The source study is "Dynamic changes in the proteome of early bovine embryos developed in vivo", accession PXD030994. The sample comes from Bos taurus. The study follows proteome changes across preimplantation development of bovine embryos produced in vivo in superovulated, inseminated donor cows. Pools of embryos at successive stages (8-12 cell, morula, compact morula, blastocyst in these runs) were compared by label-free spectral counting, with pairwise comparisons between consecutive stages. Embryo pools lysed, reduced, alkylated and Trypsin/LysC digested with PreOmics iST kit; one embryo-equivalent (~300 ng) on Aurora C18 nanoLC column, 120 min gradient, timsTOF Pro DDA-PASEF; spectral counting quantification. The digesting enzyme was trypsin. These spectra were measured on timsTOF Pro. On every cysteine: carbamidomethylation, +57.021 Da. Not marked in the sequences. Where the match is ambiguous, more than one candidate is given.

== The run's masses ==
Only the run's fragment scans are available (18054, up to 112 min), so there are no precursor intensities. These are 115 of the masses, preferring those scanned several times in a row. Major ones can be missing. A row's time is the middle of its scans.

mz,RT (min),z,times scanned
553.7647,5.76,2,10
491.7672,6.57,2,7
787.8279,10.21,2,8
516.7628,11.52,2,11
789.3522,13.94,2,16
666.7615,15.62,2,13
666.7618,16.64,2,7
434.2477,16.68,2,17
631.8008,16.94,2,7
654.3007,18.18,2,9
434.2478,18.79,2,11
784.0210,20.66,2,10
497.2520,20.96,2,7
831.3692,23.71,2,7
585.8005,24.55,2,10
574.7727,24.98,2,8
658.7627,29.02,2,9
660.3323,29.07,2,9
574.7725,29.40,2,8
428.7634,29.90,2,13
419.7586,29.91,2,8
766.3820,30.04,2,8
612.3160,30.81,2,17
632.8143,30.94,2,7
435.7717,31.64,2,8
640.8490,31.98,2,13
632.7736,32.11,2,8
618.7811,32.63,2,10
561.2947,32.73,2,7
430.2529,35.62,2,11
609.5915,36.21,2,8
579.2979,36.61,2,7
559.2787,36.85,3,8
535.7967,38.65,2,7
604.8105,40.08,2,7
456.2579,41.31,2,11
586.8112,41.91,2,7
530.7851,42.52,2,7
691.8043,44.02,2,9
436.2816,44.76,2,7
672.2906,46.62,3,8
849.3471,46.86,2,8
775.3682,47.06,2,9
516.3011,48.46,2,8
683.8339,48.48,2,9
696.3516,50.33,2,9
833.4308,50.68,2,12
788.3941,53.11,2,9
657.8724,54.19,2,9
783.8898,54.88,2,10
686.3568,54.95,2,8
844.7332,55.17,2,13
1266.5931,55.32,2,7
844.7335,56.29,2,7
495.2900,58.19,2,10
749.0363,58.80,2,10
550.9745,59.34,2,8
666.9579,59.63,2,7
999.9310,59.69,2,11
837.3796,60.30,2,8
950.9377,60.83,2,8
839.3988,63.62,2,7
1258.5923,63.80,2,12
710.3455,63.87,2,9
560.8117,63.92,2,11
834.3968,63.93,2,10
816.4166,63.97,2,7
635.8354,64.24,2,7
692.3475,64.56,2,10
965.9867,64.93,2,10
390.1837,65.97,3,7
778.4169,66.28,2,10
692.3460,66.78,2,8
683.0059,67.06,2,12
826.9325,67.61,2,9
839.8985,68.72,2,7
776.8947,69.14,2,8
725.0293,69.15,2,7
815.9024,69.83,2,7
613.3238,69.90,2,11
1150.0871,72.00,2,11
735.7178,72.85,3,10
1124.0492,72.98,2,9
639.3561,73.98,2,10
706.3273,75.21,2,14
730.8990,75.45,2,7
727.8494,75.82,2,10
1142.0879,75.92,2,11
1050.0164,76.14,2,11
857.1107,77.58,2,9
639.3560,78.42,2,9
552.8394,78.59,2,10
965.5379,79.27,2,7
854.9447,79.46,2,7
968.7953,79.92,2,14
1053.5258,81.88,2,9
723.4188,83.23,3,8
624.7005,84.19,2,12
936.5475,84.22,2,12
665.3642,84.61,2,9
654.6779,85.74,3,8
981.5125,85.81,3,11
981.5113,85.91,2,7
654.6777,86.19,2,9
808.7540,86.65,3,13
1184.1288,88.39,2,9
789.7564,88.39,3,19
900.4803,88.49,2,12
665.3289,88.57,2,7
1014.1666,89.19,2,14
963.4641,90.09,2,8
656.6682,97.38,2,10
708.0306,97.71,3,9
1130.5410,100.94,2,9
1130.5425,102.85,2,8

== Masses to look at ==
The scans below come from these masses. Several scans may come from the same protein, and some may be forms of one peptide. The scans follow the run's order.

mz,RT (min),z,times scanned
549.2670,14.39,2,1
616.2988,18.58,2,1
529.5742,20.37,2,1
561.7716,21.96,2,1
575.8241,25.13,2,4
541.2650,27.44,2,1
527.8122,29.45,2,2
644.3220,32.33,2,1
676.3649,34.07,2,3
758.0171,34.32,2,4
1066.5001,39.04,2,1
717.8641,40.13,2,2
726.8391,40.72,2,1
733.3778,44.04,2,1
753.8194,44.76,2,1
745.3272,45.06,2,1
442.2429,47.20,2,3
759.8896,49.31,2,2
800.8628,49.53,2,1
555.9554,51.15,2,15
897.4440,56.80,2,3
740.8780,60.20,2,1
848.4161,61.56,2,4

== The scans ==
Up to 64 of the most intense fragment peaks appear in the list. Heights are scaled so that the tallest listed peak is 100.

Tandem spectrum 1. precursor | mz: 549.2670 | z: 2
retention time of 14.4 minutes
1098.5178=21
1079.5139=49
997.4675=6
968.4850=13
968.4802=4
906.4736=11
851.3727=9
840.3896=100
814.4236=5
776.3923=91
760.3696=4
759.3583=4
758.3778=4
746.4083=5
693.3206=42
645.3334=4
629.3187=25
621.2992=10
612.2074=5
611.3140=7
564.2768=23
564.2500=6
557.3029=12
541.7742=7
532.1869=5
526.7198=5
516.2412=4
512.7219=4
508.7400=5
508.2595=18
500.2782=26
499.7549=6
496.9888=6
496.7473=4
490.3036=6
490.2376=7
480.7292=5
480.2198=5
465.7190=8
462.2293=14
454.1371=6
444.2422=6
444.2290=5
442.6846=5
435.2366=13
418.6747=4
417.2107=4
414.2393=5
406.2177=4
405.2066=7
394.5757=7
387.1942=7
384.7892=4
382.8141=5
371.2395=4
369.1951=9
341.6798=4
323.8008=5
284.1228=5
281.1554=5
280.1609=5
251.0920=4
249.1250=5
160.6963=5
Interpreted peaks: y3 +M(ox)IR at 435.2366, y4 +E at 564.2768, y5 +E at 693.3206, y6 +F at 840.3896, y7 +K at 968.4850, b3 +EKF at 405.2066, y3-CH4SO at 371.2395, y4-CH4SO at 500.2782, y5-CH4SO at 629.3187, y6-CH4SO at 776.3923, b4-H2O at 516.2412
ID: EKFEEM(ox)IR
Match probability: 99%

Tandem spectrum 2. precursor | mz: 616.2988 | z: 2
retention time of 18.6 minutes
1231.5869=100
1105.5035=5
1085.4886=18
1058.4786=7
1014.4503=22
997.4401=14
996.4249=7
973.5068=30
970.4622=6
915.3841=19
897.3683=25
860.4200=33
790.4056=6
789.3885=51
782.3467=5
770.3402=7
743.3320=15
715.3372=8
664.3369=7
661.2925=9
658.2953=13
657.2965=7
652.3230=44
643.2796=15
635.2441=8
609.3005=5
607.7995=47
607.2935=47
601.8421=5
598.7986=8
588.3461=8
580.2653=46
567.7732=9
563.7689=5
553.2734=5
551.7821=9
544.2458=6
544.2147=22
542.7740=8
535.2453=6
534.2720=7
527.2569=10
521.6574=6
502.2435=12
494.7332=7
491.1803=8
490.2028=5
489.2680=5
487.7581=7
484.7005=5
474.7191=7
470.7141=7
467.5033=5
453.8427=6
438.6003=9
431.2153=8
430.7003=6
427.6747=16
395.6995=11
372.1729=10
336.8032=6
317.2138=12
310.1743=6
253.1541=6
Interpreted peaks: y3 +VAK at 317.2138, y5 +GD at 489.2680, y6 +Y at 652.3230, y7 +H at 789.3885, y8 +A at 860.4200, y9 +I at 973.5068, y10^2 +E at 551.7821, b3 +EEI at 372.1729, b5 +AH at 580.2653, b6 +Y at 743.3320, b8 +GD at 915.3841, b9 +V at 1014.4503, b10 +A at 1085.4886, y10-H2O^2 at 542.7740, b7-H2O at 782.3467, b8-H2O at 897.3683, b9-H2O at 996.4249, a6 at 715.3372, p-H2O^2 at 607.2935, p-NH3^2 at 607.7995, p at 1231.5869
ID: EEIAHYGDVAK
Match probability: 99%

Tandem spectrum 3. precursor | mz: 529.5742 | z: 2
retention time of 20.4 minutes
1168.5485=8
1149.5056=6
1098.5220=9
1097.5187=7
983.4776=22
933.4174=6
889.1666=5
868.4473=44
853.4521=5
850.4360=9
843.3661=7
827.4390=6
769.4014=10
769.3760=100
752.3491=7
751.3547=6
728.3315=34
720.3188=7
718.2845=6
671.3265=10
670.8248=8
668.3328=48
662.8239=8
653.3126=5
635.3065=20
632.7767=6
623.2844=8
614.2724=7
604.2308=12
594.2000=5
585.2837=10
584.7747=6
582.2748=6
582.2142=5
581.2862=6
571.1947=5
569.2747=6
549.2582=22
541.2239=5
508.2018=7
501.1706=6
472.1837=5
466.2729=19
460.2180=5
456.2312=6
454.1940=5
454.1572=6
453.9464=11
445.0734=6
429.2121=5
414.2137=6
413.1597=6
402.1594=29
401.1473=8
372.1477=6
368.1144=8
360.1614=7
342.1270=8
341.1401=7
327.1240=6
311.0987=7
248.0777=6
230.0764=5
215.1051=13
Interpreted peaks: none
ID: no peptide assigned

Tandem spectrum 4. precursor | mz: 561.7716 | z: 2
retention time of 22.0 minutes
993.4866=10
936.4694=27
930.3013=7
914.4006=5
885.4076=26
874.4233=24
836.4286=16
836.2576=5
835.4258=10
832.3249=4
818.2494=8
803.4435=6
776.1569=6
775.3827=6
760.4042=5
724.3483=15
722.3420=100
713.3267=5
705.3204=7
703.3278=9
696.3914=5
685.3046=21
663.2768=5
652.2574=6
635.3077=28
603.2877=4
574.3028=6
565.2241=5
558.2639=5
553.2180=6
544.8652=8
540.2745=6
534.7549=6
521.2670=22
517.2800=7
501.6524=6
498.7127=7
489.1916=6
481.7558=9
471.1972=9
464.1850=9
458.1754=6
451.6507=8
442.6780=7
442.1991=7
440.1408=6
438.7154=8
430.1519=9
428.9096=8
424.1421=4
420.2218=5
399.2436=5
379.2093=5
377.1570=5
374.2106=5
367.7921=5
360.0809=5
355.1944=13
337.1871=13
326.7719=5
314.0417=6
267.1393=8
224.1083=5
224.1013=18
Interpreted peaks: y3 +WSK at 420.2218, y4 +T at 521.2670, y5 +N at 635.3077, y6 +S at 722.3420, y7 +L at 835.4258, y8 +T at 936.4694, y9 +G at 993.4866, b7 at 703.3278, y6-NH3 at 705.3204, b7-H2O at 685.3046
ID: EGTLSNTWSK
Match probability: 99%

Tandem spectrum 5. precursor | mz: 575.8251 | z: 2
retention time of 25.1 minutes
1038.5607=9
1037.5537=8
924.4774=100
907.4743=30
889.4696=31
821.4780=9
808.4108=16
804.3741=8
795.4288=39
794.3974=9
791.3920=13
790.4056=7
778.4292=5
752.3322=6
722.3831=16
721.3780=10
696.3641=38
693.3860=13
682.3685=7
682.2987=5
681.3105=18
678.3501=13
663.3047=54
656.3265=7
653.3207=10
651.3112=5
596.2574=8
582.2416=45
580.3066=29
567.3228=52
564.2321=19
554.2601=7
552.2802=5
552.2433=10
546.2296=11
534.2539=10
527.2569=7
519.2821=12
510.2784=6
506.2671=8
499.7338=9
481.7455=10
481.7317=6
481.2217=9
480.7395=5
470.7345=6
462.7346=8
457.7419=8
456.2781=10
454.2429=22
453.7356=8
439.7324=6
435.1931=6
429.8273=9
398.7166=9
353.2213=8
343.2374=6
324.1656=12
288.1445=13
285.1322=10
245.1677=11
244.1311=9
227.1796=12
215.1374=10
Interpreted peaks: y3 +VPK at 343.2374, y5 +HS at 567.3228, y6 +E at 696.3641, y7 +V at 795.4288, y8 +E at 924.4774, y8^2 at 462.7346, y9 +I at 1037.5537, y9^2 at 519.2821, b2 +LI at 227.1796, b6 at 721.3780, b7 +S at 808.4108, b8 +V at 907.4743, b8^2 at 454.2429, y6-H2O at 678.3501, y8-H2O^2 at 453.7356, y9-H2O^2 at 510.2784, b7-H2O at 790.4056, b8-H2O at 889.4696, a6 at 693.3860, int HSV at 324.1656, y9+i at 1038.5607
ID: LIEVEHSVPK
Match probability: 99%

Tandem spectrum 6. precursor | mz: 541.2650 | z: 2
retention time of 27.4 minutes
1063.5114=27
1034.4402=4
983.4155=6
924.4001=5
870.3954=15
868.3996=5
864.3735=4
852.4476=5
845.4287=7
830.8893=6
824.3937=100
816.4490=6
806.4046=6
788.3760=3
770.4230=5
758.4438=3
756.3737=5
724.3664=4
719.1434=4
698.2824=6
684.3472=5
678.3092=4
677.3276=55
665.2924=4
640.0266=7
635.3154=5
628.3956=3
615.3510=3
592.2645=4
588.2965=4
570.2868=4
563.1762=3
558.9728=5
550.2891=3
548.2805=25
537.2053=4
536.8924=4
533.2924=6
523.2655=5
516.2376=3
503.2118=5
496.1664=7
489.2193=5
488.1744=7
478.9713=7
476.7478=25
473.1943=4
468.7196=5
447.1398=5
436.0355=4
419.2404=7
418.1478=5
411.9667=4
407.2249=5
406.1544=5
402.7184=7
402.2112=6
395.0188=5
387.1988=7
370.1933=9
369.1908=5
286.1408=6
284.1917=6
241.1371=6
Against scan 1, the neutral mass is about 16.00 Da lighter. Shifted by that mass: that scan's y3 to 419.2404, y4 to 548.2805, y5 to 677.3276, y6 to 824.3937.
Interpreted peaks: y3 +MIR at 419.2404, y4 +E at 548.2805, y5 +E at 677.3276, y6 +F at 824.3937, y7^2 +K at 476.7478, y3-NH3 at 402.2112, b3-H2O at 387.1988, b4-H2O at 516.2376, int EEMI at 503.2118
ID: EKFEEMIR
Match probability: 99%

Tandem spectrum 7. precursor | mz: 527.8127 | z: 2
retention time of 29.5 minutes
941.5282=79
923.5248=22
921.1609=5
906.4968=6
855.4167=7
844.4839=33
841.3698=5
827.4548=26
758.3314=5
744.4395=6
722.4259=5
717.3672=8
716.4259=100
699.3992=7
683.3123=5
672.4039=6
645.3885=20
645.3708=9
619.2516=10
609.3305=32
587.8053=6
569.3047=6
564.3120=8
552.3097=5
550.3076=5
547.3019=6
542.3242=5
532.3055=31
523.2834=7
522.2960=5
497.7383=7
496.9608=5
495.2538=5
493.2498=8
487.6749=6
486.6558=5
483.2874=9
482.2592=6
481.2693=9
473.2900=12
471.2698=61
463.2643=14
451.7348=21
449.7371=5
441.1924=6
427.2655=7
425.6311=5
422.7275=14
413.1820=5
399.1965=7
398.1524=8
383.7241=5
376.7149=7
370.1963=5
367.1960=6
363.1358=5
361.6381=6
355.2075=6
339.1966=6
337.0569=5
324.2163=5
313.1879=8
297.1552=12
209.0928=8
Interpreted peaks: y5 at 532.3055, y6 +I at 645.3885, y7 +A at 716.4259, y8 +Q at 844.4839, y9 +P at 941.5282, y9^2 at 471.2698, b3 +IPQ at 339.1966, y7-NH3 at 699.3992, y8-NH3 at 827.4548, y9-H2O at 923.5248, int PQA at 297.1552, int PQAIAQ at 609.3305
ID: IPQAIAQVSK
Match probability: 99%

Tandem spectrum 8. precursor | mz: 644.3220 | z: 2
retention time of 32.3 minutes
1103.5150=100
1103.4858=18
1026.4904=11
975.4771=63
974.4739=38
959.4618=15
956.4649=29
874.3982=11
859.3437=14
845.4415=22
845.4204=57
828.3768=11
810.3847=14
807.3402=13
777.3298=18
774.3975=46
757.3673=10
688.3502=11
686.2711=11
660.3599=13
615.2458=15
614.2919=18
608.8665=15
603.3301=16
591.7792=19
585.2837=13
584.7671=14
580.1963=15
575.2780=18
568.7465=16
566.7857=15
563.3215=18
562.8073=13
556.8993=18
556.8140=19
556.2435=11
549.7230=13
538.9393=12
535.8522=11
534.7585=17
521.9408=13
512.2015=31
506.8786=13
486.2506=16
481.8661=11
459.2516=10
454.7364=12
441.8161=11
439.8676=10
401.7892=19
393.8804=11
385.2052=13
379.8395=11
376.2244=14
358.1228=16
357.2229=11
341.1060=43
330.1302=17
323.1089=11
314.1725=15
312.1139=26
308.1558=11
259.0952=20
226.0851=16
Interpreted peaks: y5 at 603.3301, y6 +G at 660.3599, y7 +N at 774.3975, y8 +A at 845.4415, y9 +E at 974.4739, y10 +E at 1103.5150, b3 +ALE at 314.1725, y7-NH3 at 757.3673, y9-H2O at 956.4649, int EEA at 330.1302
ID: ALEEANGDLEVK
Match probability: 99%

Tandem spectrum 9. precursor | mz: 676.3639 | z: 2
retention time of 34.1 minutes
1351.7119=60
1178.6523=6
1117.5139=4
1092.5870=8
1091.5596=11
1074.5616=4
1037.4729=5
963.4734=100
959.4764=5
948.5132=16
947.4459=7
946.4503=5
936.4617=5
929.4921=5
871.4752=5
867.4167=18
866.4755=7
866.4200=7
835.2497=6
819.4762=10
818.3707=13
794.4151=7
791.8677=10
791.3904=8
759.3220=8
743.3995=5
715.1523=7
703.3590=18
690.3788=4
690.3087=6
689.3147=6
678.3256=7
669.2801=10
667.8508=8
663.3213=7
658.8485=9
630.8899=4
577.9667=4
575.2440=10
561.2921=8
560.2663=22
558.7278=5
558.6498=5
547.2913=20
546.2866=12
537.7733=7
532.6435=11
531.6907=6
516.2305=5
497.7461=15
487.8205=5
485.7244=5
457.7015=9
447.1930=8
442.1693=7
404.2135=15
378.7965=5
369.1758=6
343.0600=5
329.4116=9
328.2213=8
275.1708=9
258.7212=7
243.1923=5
Interpreted peaks: y2 +QK at 275.1708, y3 +E at 404.2135, y6 +GLE at 703.3590, y7 +Y at 866.4200, y8 +P at 963.4734, y9 +K at 1091.5596, y9^2 at 546.2866, b7 at 819.4762, b8 +E at 948.5132, y4-NH3 at 516.2305, y8-NH3 at 946.4503, y9-NH3^2 at 537.7733, p-NH3^2 at 667.8508, p at 1351.7119, int PYGLE at 560.2663, int PYGLEE at 689.3147
ID: FLKPYGLEEQK
Match probability: 99%

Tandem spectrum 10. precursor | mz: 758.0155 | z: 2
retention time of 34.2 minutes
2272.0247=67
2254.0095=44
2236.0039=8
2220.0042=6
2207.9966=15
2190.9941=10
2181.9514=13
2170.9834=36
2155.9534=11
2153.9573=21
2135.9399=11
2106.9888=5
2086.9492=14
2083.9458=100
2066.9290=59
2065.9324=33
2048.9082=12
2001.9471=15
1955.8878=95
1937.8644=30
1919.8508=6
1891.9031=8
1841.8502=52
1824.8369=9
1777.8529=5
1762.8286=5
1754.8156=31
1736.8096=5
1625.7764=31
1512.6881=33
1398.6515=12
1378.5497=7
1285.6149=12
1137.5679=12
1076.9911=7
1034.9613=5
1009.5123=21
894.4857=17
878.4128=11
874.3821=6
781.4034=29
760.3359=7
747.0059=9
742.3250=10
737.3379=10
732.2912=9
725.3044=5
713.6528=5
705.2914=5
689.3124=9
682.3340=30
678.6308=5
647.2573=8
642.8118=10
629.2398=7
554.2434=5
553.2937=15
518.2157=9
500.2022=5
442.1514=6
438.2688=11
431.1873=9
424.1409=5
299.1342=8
Interpreted peaks: none
ID: no reliable match

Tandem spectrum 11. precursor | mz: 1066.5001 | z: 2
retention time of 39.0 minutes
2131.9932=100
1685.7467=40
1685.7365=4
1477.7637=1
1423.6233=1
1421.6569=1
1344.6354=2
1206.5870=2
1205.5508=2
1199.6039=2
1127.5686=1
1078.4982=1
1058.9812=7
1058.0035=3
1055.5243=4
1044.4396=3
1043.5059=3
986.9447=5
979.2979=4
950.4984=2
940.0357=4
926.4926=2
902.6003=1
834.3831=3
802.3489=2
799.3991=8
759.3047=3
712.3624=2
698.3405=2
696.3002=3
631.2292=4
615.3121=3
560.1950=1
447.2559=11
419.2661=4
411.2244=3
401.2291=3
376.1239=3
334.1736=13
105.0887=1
Interpreted peaks: y5 at 615.3121, y6 +P at 712.3624, y7 +S at 799.3991, y9 +QQ at 1055.5243, y12 +M(ox)AA at 1344.6354, y15 +PDE at 1685.7467, b3 +VAY at 334.1736, b4 +I at 447.2559, b11 at 1205.5508, y15-H2O^2 at 834.3831, p-NH3^2 at 1058.0035, p at 2131.9932, int PDEM(ox)A at 560.1950
ID: VAYIPDEM(ox)AAQQSPSQQPR
Match probability: 90%

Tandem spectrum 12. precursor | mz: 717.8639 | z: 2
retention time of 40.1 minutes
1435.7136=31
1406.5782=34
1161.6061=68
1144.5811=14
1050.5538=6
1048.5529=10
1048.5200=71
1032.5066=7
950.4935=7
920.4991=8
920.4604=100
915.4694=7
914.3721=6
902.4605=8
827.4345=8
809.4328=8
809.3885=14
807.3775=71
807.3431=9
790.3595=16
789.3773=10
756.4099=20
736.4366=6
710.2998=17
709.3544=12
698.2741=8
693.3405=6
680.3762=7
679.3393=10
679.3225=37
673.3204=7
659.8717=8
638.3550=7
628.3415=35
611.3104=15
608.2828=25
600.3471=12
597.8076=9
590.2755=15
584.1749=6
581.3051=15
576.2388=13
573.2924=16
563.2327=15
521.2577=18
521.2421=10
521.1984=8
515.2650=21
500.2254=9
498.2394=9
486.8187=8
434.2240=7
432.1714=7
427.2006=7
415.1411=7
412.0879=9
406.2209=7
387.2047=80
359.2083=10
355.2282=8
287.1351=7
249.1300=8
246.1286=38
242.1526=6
Interpreted peaks: y4 at 434.2240, y5 +S at 521.2577, y6 +S at 608.2828, y7 +A at 679.3225, y8 +Q at 807.3775, y9 +I at 920.4604, y10 +Q at 1048.5200, y11 +L at 1161.6061, y11^2 at 581.3051, b3 +CLL at 387.2047, b4 +Q at 515.2650, b5 +I at 628.3415, b6 +Q at 756.4099, b7 +A at 827.4345, y6-H2O at 590.2755, y8-H2O at 789.3773, y8-NH3 at 790.3595, y9-H2O at 902.4605, y11-NH3 at 1144.5811, b4-NH3 at 498.2394, b5-NH3 at 611.3104, b7-H2O at 809.4328, a2 at 246.1286, a3 at 359.2083, a5 at 600.3471, p-NH3^2 at 709.3544, int QAS at 287.1351
ID: CLLQIQASSGETK
Match probability: 99%

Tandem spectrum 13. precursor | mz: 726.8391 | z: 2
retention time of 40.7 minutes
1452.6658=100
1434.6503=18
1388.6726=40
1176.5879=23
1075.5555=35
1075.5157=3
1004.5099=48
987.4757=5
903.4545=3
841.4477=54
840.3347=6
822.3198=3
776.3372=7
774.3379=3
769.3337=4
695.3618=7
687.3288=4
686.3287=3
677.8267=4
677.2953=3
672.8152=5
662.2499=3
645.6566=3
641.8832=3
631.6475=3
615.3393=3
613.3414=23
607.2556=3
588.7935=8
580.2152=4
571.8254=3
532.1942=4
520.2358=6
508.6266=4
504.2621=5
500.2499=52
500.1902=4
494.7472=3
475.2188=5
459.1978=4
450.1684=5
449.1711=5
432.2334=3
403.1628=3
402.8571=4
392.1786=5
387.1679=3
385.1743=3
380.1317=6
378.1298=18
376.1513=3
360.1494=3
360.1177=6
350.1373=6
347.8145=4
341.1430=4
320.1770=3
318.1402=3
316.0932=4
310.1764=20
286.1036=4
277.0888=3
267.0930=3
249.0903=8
Interpreted peaks: y4 at 500.2499, y5 +I at 613.3414, y7 +DL at 841.4477, y8 +Y at 1004.5099, y9 +A at 1075.5555, y10 +T at 1176.5879, y10^2 at 588.7935, b2 +M(ox)E at 277.0888, b3 +T at 378.1298, b4 +A at 449.1711, b7 +YDL at 840.3347, y8-NH3 at 987.4757, b3-H2O at 360.1177, b7-CH4SO at 776.3372, b7-H2O at 822.3198, a2 at 249.0903, a3 at 350.1373, p at 1452.6658, int YDL at 392.1786
ID: M(ox)ETAYDLISHTR
Match probability: 99%

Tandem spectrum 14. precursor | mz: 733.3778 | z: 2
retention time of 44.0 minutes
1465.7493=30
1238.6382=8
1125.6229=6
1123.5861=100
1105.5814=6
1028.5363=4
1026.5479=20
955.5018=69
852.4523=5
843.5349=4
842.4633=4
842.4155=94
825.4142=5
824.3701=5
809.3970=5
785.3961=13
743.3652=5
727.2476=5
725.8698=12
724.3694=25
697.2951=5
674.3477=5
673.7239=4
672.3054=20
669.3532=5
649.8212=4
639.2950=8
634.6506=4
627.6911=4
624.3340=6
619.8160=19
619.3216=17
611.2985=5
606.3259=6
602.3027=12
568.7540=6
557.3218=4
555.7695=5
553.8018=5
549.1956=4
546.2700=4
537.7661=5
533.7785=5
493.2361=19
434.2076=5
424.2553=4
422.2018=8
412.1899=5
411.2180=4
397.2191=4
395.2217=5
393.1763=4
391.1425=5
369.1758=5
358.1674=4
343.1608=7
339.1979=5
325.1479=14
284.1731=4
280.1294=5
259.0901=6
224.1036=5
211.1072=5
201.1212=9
Interpreted peaks: y2 +HK at 284.1731, y5 +DCL at 672.3054, y6 +I at 785.3961, y7 +G at 842.4155, y8 +L at 955.5018, y9 +A at 1026.5479, y10 +P at 1123.5861, y11^2 +N at 619.3216, b3 +EVN at 343.1608, b6 +PAL at 624.3340, y10-H2O at 1105.5814, b2-H2O at 211.1072, b3-H2O at 325.1479, b4-H2O at 422.2018, b5-H2O at 493.2361, b6-H2O at 606.3259, a2 at 201.1212, p-H2O^2 at 724.3694, p at 1465.7493
ID: EVNPALGIDCLHK
Match probability: 99%

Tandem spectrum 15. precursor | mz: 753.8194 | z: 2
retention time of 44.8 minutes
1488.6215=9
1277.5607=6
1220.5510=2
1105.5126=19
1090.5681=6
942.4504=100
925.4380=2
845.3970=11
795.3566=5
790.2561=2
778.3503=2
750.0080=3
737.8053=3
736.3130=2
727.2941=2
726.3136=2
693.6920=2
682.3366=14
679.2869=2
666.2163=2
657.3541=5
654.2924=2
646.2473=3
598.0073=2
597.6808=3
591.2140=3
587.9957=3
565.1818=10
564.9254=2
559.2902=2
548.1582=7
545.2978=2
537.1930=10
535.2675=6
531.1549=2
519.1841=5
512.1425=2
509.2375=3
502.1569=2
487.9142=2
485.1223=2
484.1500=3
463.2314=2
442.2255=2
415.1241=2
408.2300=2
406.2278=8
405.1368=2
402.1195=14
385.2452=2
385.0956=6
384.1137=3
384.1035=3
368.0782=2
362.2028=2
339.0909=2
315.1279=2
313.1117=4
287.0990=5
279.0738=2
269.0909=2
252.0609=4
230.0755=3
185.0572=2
Interpreted peaks: y4 at 406.2278, y5 +E at 535.2675, y6 +F at 682.3366, y7 +Y at 845.3970, y8 +P at 942.4504, y9 +Y at 1105.5126, y10 +D at 1220.5510, y11 +G at 1277.5607, b2 +DN at 230.0755, b3 +G at 287.0990, b4 +D at 402.1195, b5 +Y at 565.1818, b4-H2O at 384.1137, b4-NH3 at 385.0956, b5-NH3 at 548.1582, a5 at 537.1930
ID: DNGDYPYFETSAK
Match probability: 99%

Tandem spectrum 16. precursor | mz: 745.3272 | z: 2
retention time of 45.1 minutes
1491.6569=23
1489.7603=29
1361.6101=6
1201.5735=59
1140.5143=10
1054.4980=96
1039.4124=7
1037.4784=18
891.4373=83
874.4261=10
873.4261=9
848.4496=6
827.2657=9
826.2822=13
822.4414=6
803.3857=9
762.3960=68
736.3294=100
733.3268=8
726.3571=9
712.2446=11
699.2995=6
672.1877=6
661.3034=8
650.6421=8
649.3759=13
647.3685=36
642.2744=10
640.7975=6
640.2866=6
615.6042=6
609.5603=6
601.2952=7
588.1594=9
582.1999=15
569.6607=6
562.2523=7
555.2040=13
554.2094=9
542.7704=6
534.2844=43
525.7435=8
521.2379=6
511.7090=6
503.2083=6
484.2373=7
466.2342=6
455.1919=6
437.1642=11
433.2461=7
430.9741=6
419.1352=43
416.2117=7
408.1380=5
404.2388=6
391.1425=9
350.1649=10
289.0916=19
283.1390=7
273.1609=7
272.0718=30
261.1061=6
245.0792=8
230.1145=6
Interpreted peaks: y4 at 433.2461, y5 +T at 534.2844, y6 +I at 647.3685, y7 +D at 762.3960, y8 +E at 891.4373, y9 +Y at 1054.4980, y10 +F at 1201.5735, y10^2 at 601.2952, y11 +C at 1361.6101, b2 +QC at 289.0916, y4-NH3 at 416.2117, y8-H2O at 873.4261, y8-NH3 at 874.4261, y9-NH3 at 1037.4784, b2-NH3 at 272.0718, b3-NH3 at 419.1352, b4-NH3 at 582.1999, b6-NH3 at 826.2822, b8-H2O at 1039.4124, a2 at 261.1061, p-H2O^2 at 736.3294, int TQ at 230.1145, int YED at 408.1380, int FYED at 555.2040
ID: QCFYEDITQGTK
Match probability: 99%

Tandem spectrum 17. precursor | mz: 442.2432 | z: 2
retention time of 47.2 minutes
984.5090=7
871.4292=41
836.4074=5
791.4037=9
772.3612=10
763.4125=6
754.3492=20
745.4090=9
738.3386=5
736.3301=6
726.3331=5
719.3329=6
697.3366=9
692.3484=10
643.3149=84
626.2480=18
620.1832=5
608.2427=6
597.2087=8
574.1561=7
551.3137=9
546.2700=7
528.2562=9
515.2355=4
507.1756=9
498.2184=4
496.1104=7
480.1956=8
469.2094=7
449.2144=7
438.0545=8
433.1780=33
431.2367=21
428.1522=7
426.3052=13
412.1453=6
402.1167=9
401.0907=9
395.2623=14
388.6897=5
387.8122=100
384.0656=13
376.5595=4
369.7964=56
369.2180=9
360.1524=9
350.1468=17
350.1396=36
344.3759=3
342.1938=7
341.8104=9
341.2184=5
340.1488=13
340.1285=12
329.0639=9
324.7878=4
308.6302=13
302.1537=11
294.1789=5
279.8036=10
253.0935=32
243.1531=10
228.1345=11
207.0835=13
Interpreted peaks: y2 +FK at 294.1789, y3 +H at 431.2367, b2 +NL at 228.1345
ID: NLPQHFK
Match probability: 85%

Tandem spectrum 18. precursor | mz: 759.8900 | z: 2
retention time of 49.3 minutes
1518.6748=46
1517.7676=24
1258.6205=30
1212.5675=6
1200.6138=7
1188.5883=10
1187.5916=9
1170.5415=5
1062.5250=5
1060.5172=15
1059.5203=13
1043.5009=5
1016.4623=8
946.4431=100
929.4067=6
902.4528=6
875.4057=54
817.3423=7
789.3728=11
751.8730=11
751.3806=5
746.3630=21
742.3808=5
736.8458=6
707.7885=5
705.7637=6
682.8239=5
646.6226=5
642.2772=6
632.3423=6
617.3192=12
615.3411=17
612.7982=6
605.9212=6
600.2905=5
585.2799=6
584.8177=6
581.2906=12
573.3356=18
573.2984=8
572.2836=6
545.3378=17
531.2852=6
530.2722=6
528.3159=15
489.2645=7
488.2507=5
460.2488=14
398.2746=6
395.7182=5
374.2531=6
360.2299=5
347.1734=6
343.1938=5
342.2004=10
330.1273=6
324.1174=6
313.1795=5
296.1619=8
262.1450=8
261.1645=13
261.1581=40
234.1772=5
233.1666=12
Interpreted peaks: y4 at 489.2645, y5 +Q at 617.3192, y6 +E at 746.3630, y7 +E at 875.4057, y8 +A at 946.4431, y9 +L at 1059.5203, y9^2 at 530.2722, y10 +Q at 1187.5916, b2 +FL at 261.1581, b4 +AQ at 460.2488, b5 +L at 573.3356, b8 +AEE at 902.4528, b11 +QEV at 1258.6205, y3-NH3 at 343.1938, y5-NH3 at 600.2905, y8-NH3 at 929.4067, y10-NH3 at 1170.5415, y10-H2O^2 at 585.2799, a2 at 233.1666, a5 at 545.3378, p-NH3^2 at 751.3806, int AEE at 330.1273, y9+i at 1060.5172, y10+i at 1188.5883
ID: FLAQLAEEQEVNK
Match probability: 99%

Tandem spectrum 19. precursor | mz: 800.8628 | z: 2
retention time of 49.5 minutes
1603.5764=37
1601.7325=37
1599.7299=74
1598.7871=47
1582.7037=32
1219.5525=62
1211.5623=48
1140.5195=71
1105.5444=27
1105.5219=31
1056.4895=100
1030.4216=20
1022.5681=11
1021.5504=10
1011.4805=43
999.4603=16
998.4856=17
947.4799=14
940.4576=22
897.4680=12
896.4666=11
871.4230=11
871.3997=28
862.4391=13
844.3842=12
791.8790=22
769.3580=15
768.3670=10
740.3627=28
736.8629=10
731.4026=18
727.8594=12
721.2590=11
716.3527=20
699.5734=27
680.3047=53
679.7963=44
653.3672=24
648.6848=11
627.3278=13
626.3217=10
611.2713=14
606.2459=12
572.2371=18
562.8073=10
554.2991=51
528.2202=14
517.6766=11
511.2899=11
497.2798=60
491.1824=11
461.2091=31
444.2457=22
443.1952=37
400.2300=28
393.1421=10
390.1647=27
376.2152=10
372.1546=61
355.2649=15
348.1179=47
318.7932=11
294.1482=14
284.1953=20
Interpreted peaks: y2 +M(ox)K at 294.1482, y4 +FL at 554.2991, y5 +V at 653.3672, y7 +DQ at 896.4666, y8 +D at 1011.4805, y9 +E at 1140.5195, y10 +A at 1211.5623, y11^2 +M(ox) at 679.7963, b3 +EIM(ox) at 390.1647, b4 +A at 461.2091, y8-CH4SO at 947.4799, b3-H2O at 372.1546, b4-H2O at 443.1952, b5-H2O at 572.2371, y7+i at 897.4680
ID: EIM(ox)AEDDQVFLM(ox)K
Match probability: 99%
Probably mixed in: VALVYGQMNEPPGAR [z=2] - b3 at 284.1953, y4 at 400.2300, y5 at 497.2798, y6 at 626.3217, b7 at 731.4026, y7 at 740.3627, y9 at 999.4603, y10 at 1056.4895, y11 at 1219.5525

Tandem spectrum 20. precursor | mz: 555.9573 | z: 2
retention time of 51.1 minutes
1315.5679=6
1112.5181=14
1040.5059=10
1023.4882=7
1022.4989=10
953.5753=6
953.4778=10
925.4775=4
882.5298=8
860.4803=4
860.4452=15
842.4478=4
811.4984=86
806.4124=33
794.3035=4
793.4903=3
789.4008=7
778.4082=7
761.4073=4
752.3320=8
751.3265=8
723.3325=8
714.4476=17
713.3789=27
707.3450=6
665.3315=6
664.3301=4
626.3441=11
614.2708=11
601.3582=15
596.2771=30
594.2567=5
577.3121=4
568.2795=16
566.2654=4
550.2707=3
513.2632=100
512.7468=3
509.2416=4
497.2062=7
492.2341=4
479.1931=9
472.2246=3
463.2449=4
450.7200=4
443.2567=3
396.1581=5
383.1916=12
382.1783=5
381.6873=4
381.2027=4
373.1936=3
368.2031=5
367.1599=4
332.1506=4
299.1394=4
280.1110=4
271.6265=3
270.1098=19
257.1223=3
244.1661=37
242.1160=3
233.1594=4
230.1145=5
Interpreted peaks: none
ID: not identified
Part of the spectrum fits: VTGHNSPLFSLPGDPK [z=3] - y2 at 244.1661, y5 at 513.2632, b6 at 596.2771, y7 at 713.3789, b8 at 806.4124, y8 at 860.4452, b9 at 953.4778

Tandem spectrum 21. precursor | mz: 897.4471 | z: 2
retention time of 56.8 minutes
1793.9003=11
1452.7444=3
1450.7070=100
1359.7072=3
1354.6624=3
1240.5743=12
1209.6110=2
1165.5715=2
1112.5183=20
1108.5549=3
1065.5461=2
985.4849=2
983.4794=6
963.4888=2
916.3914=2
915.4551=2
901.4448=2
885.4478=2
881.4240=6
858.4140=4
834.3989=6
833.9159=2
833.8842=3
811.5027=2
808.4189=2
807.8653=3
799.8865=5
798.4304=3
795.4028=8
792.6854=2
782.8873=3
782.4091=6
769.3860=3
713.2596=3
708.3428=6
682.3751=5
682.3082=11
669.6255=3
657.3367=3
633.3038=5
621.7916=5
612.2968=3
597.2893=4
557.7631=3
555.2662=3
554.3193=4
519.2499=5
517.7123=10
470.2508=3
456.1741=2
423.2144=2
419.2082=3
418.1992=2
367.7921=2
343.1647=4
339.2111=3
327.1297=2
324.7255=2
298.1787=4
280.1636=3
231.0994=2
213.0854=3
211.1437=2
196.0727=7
Interpreted peaks: y3 +QDR at 418.1992, y4 +T at 519.2499, y5 +Y at 682.3082, y6 +L at 795.4028, y8 +ST at 983.4794, y9 +E at 1112.5183, y10 +Q at 1240.5743, y12 +PL at 1450.7070, y13^2 +I at 782.4091, b2 +ET at 231.0994, b5 +IPL at 554.3193, b6 +Q at 682.3751, b2-H2O at 213.0854, b8-NH3 at 881.4240, int IP at 211.1437
ID: ETIPLQESTLYTQDR
Match probability: 99%

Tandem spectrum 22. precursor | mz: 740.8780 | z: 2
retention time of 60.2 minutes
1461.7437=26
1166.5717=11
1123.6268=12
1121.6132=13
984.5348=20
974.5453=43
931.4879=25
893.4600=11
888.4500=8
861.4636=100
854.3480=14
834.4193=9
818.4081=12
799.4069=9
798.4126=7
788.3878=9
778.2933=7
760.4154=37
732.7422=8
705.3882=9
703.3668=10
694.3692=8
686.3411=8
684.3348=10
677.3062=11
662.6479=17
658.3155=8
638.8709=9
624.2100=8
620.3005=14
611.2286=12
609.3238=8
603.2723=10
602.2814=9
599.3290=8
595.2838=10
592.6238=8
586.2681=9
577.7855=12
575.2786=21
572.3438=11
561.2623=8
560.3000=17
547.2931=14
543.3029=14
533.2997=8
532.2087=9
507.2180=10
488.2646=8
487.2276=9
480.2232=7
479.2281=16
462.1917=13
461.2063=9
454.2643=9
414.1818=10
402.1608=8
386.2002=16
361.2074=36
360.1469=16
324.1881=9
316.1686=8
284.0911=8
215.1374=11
Interpreted peaks: y3 +VDK at 361.2074, y5 +QA at 560.3000, y7 +LS at 760.4154, y8 +T at 861.4636, y9 +L at 974.5453, y10 +F at 1121.6132, b4 at 360.1469, b5 +F at 507.2180, b6 +L at 620.3005, y11-H2O^2 at 609.3238, b6-NH3 at 603.2723, int SQAV at 386.2002
ID: STGNFLTLSQAVDK
Match probability: 99%

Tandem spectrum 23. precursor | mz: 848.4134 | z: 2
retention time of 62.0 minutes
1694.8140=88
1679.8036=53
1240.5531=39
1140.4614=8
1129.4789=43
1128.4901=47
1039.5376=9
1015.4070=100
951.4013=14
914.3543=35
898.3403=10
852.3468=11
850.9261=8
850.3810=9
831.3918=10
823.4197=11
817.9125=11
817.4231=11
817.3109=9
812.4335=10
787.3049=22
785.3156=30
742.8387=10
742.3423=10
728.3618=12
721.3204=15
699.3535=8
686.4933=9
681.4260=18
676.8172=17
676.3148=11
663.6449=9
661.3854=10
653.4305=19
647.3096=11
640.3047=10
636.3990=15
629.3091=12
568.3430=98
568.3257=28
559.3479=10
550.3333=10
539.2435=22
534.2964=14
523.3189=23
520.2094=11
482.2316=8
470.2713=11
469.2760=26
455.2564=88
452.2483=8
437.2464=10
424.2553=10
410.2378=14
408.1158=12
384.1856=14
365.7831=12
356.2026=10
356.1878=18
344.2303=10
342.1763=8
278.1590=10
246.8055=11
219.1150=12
Interpreted peaks: y4 at 482.2316, y5 +G at 539.2435, y7 +MD at 785.3156, y8 +E at 914.3543, y9 +T at 1015.4070, y10 +L at 1128.4901, y13^2 +NQI at 742.3423, b4 at 455.2564, b5 +I at 568.3430, b6 +L at 681.4260, y7-CH4SO at 721.3204, y9-CH4SO at 951.4013, y12-H2O^2 at 676.3148, y12-NH3^2 at 676.8172, b4-H2O at 437.2464, b5-H2O at 550.3333, a6 at 653.4305, int INQI at 469.2760, y13^2+i at 742.8387
ID: VINQILTEMDGM(ox)STK
Match probability: 98%

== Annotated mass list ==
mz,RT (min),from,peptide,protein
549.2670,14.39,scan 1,EKFEEM(ox)IR,CCT5
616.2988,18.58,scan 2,EEIAHYGDVAK,CPQ
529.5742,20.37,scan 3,unknown,-
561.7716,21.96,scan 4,EGTLSNTWSK,Trans-golgi network protein 2 (F6RJ01)
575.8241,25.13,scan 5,LIEVEHSVPK,IGF2BP3
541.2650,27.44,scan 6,EKFEEMIR,CCT5
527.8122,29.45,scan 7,IPQAIAQVSK,NDUFA9
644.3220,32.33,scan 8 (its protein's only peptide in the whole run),ALEEANGDLEVK,KRT19 (or a close relative) (rests on one peptide)
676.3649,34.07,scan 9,FLKPYGLEEQK,ATP1B3
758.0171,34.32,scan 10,unknown,-
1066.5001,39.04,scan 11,VAYIPDEM(ox)AAQQSPSQQPR,IGF2BP3
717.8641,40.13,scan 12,CLLQIQASSGETK,SLC25A20
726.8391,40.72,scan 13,M(ox)ETAYDLISHTR,PIWIL3
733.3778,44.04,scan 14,EVNPALGIDCLHK,CCT5
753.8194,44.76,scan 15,DNGDYPYFETSAK,RAB9A
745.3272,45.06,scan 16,QCFYEDITQGTK,TMED7
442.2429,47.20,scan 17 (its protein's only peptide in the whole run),NLPQHFK,BCAR3 (rests on one peptide)
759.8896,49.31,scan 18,FLAQLAEEQEVNK,SH3BP1
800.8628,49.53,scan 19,EIM(ox)AEDDQVFLM(ox)K,DYNC1LI1
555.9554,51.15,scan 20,unknown,-
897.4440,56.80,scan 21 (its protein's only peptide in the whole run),ETIPLQESTLYTQDR,PPT1 (rests on one peptide)
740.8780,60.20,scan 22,STGNFLTLSQAVDK,LARS1
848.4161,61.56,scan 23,VINQILTEMDGM(ox)STK,VCP

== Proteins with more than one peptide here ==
- Scans 1, 6 and 14: 2 peptides of T-complex protein 1 subunit epsilon (CCT5, F1MWD3). These scans cover residues 283-290 and 484-496 of its 541 residues.
- Scans 5 and 11: 2 peptides of Insulin like growth factor 2 mRNA binding protein 3 (IGF2BP3, A0AAA9S0Y0). These scans cover residues 94-103 and 178-196 of its 607 residues.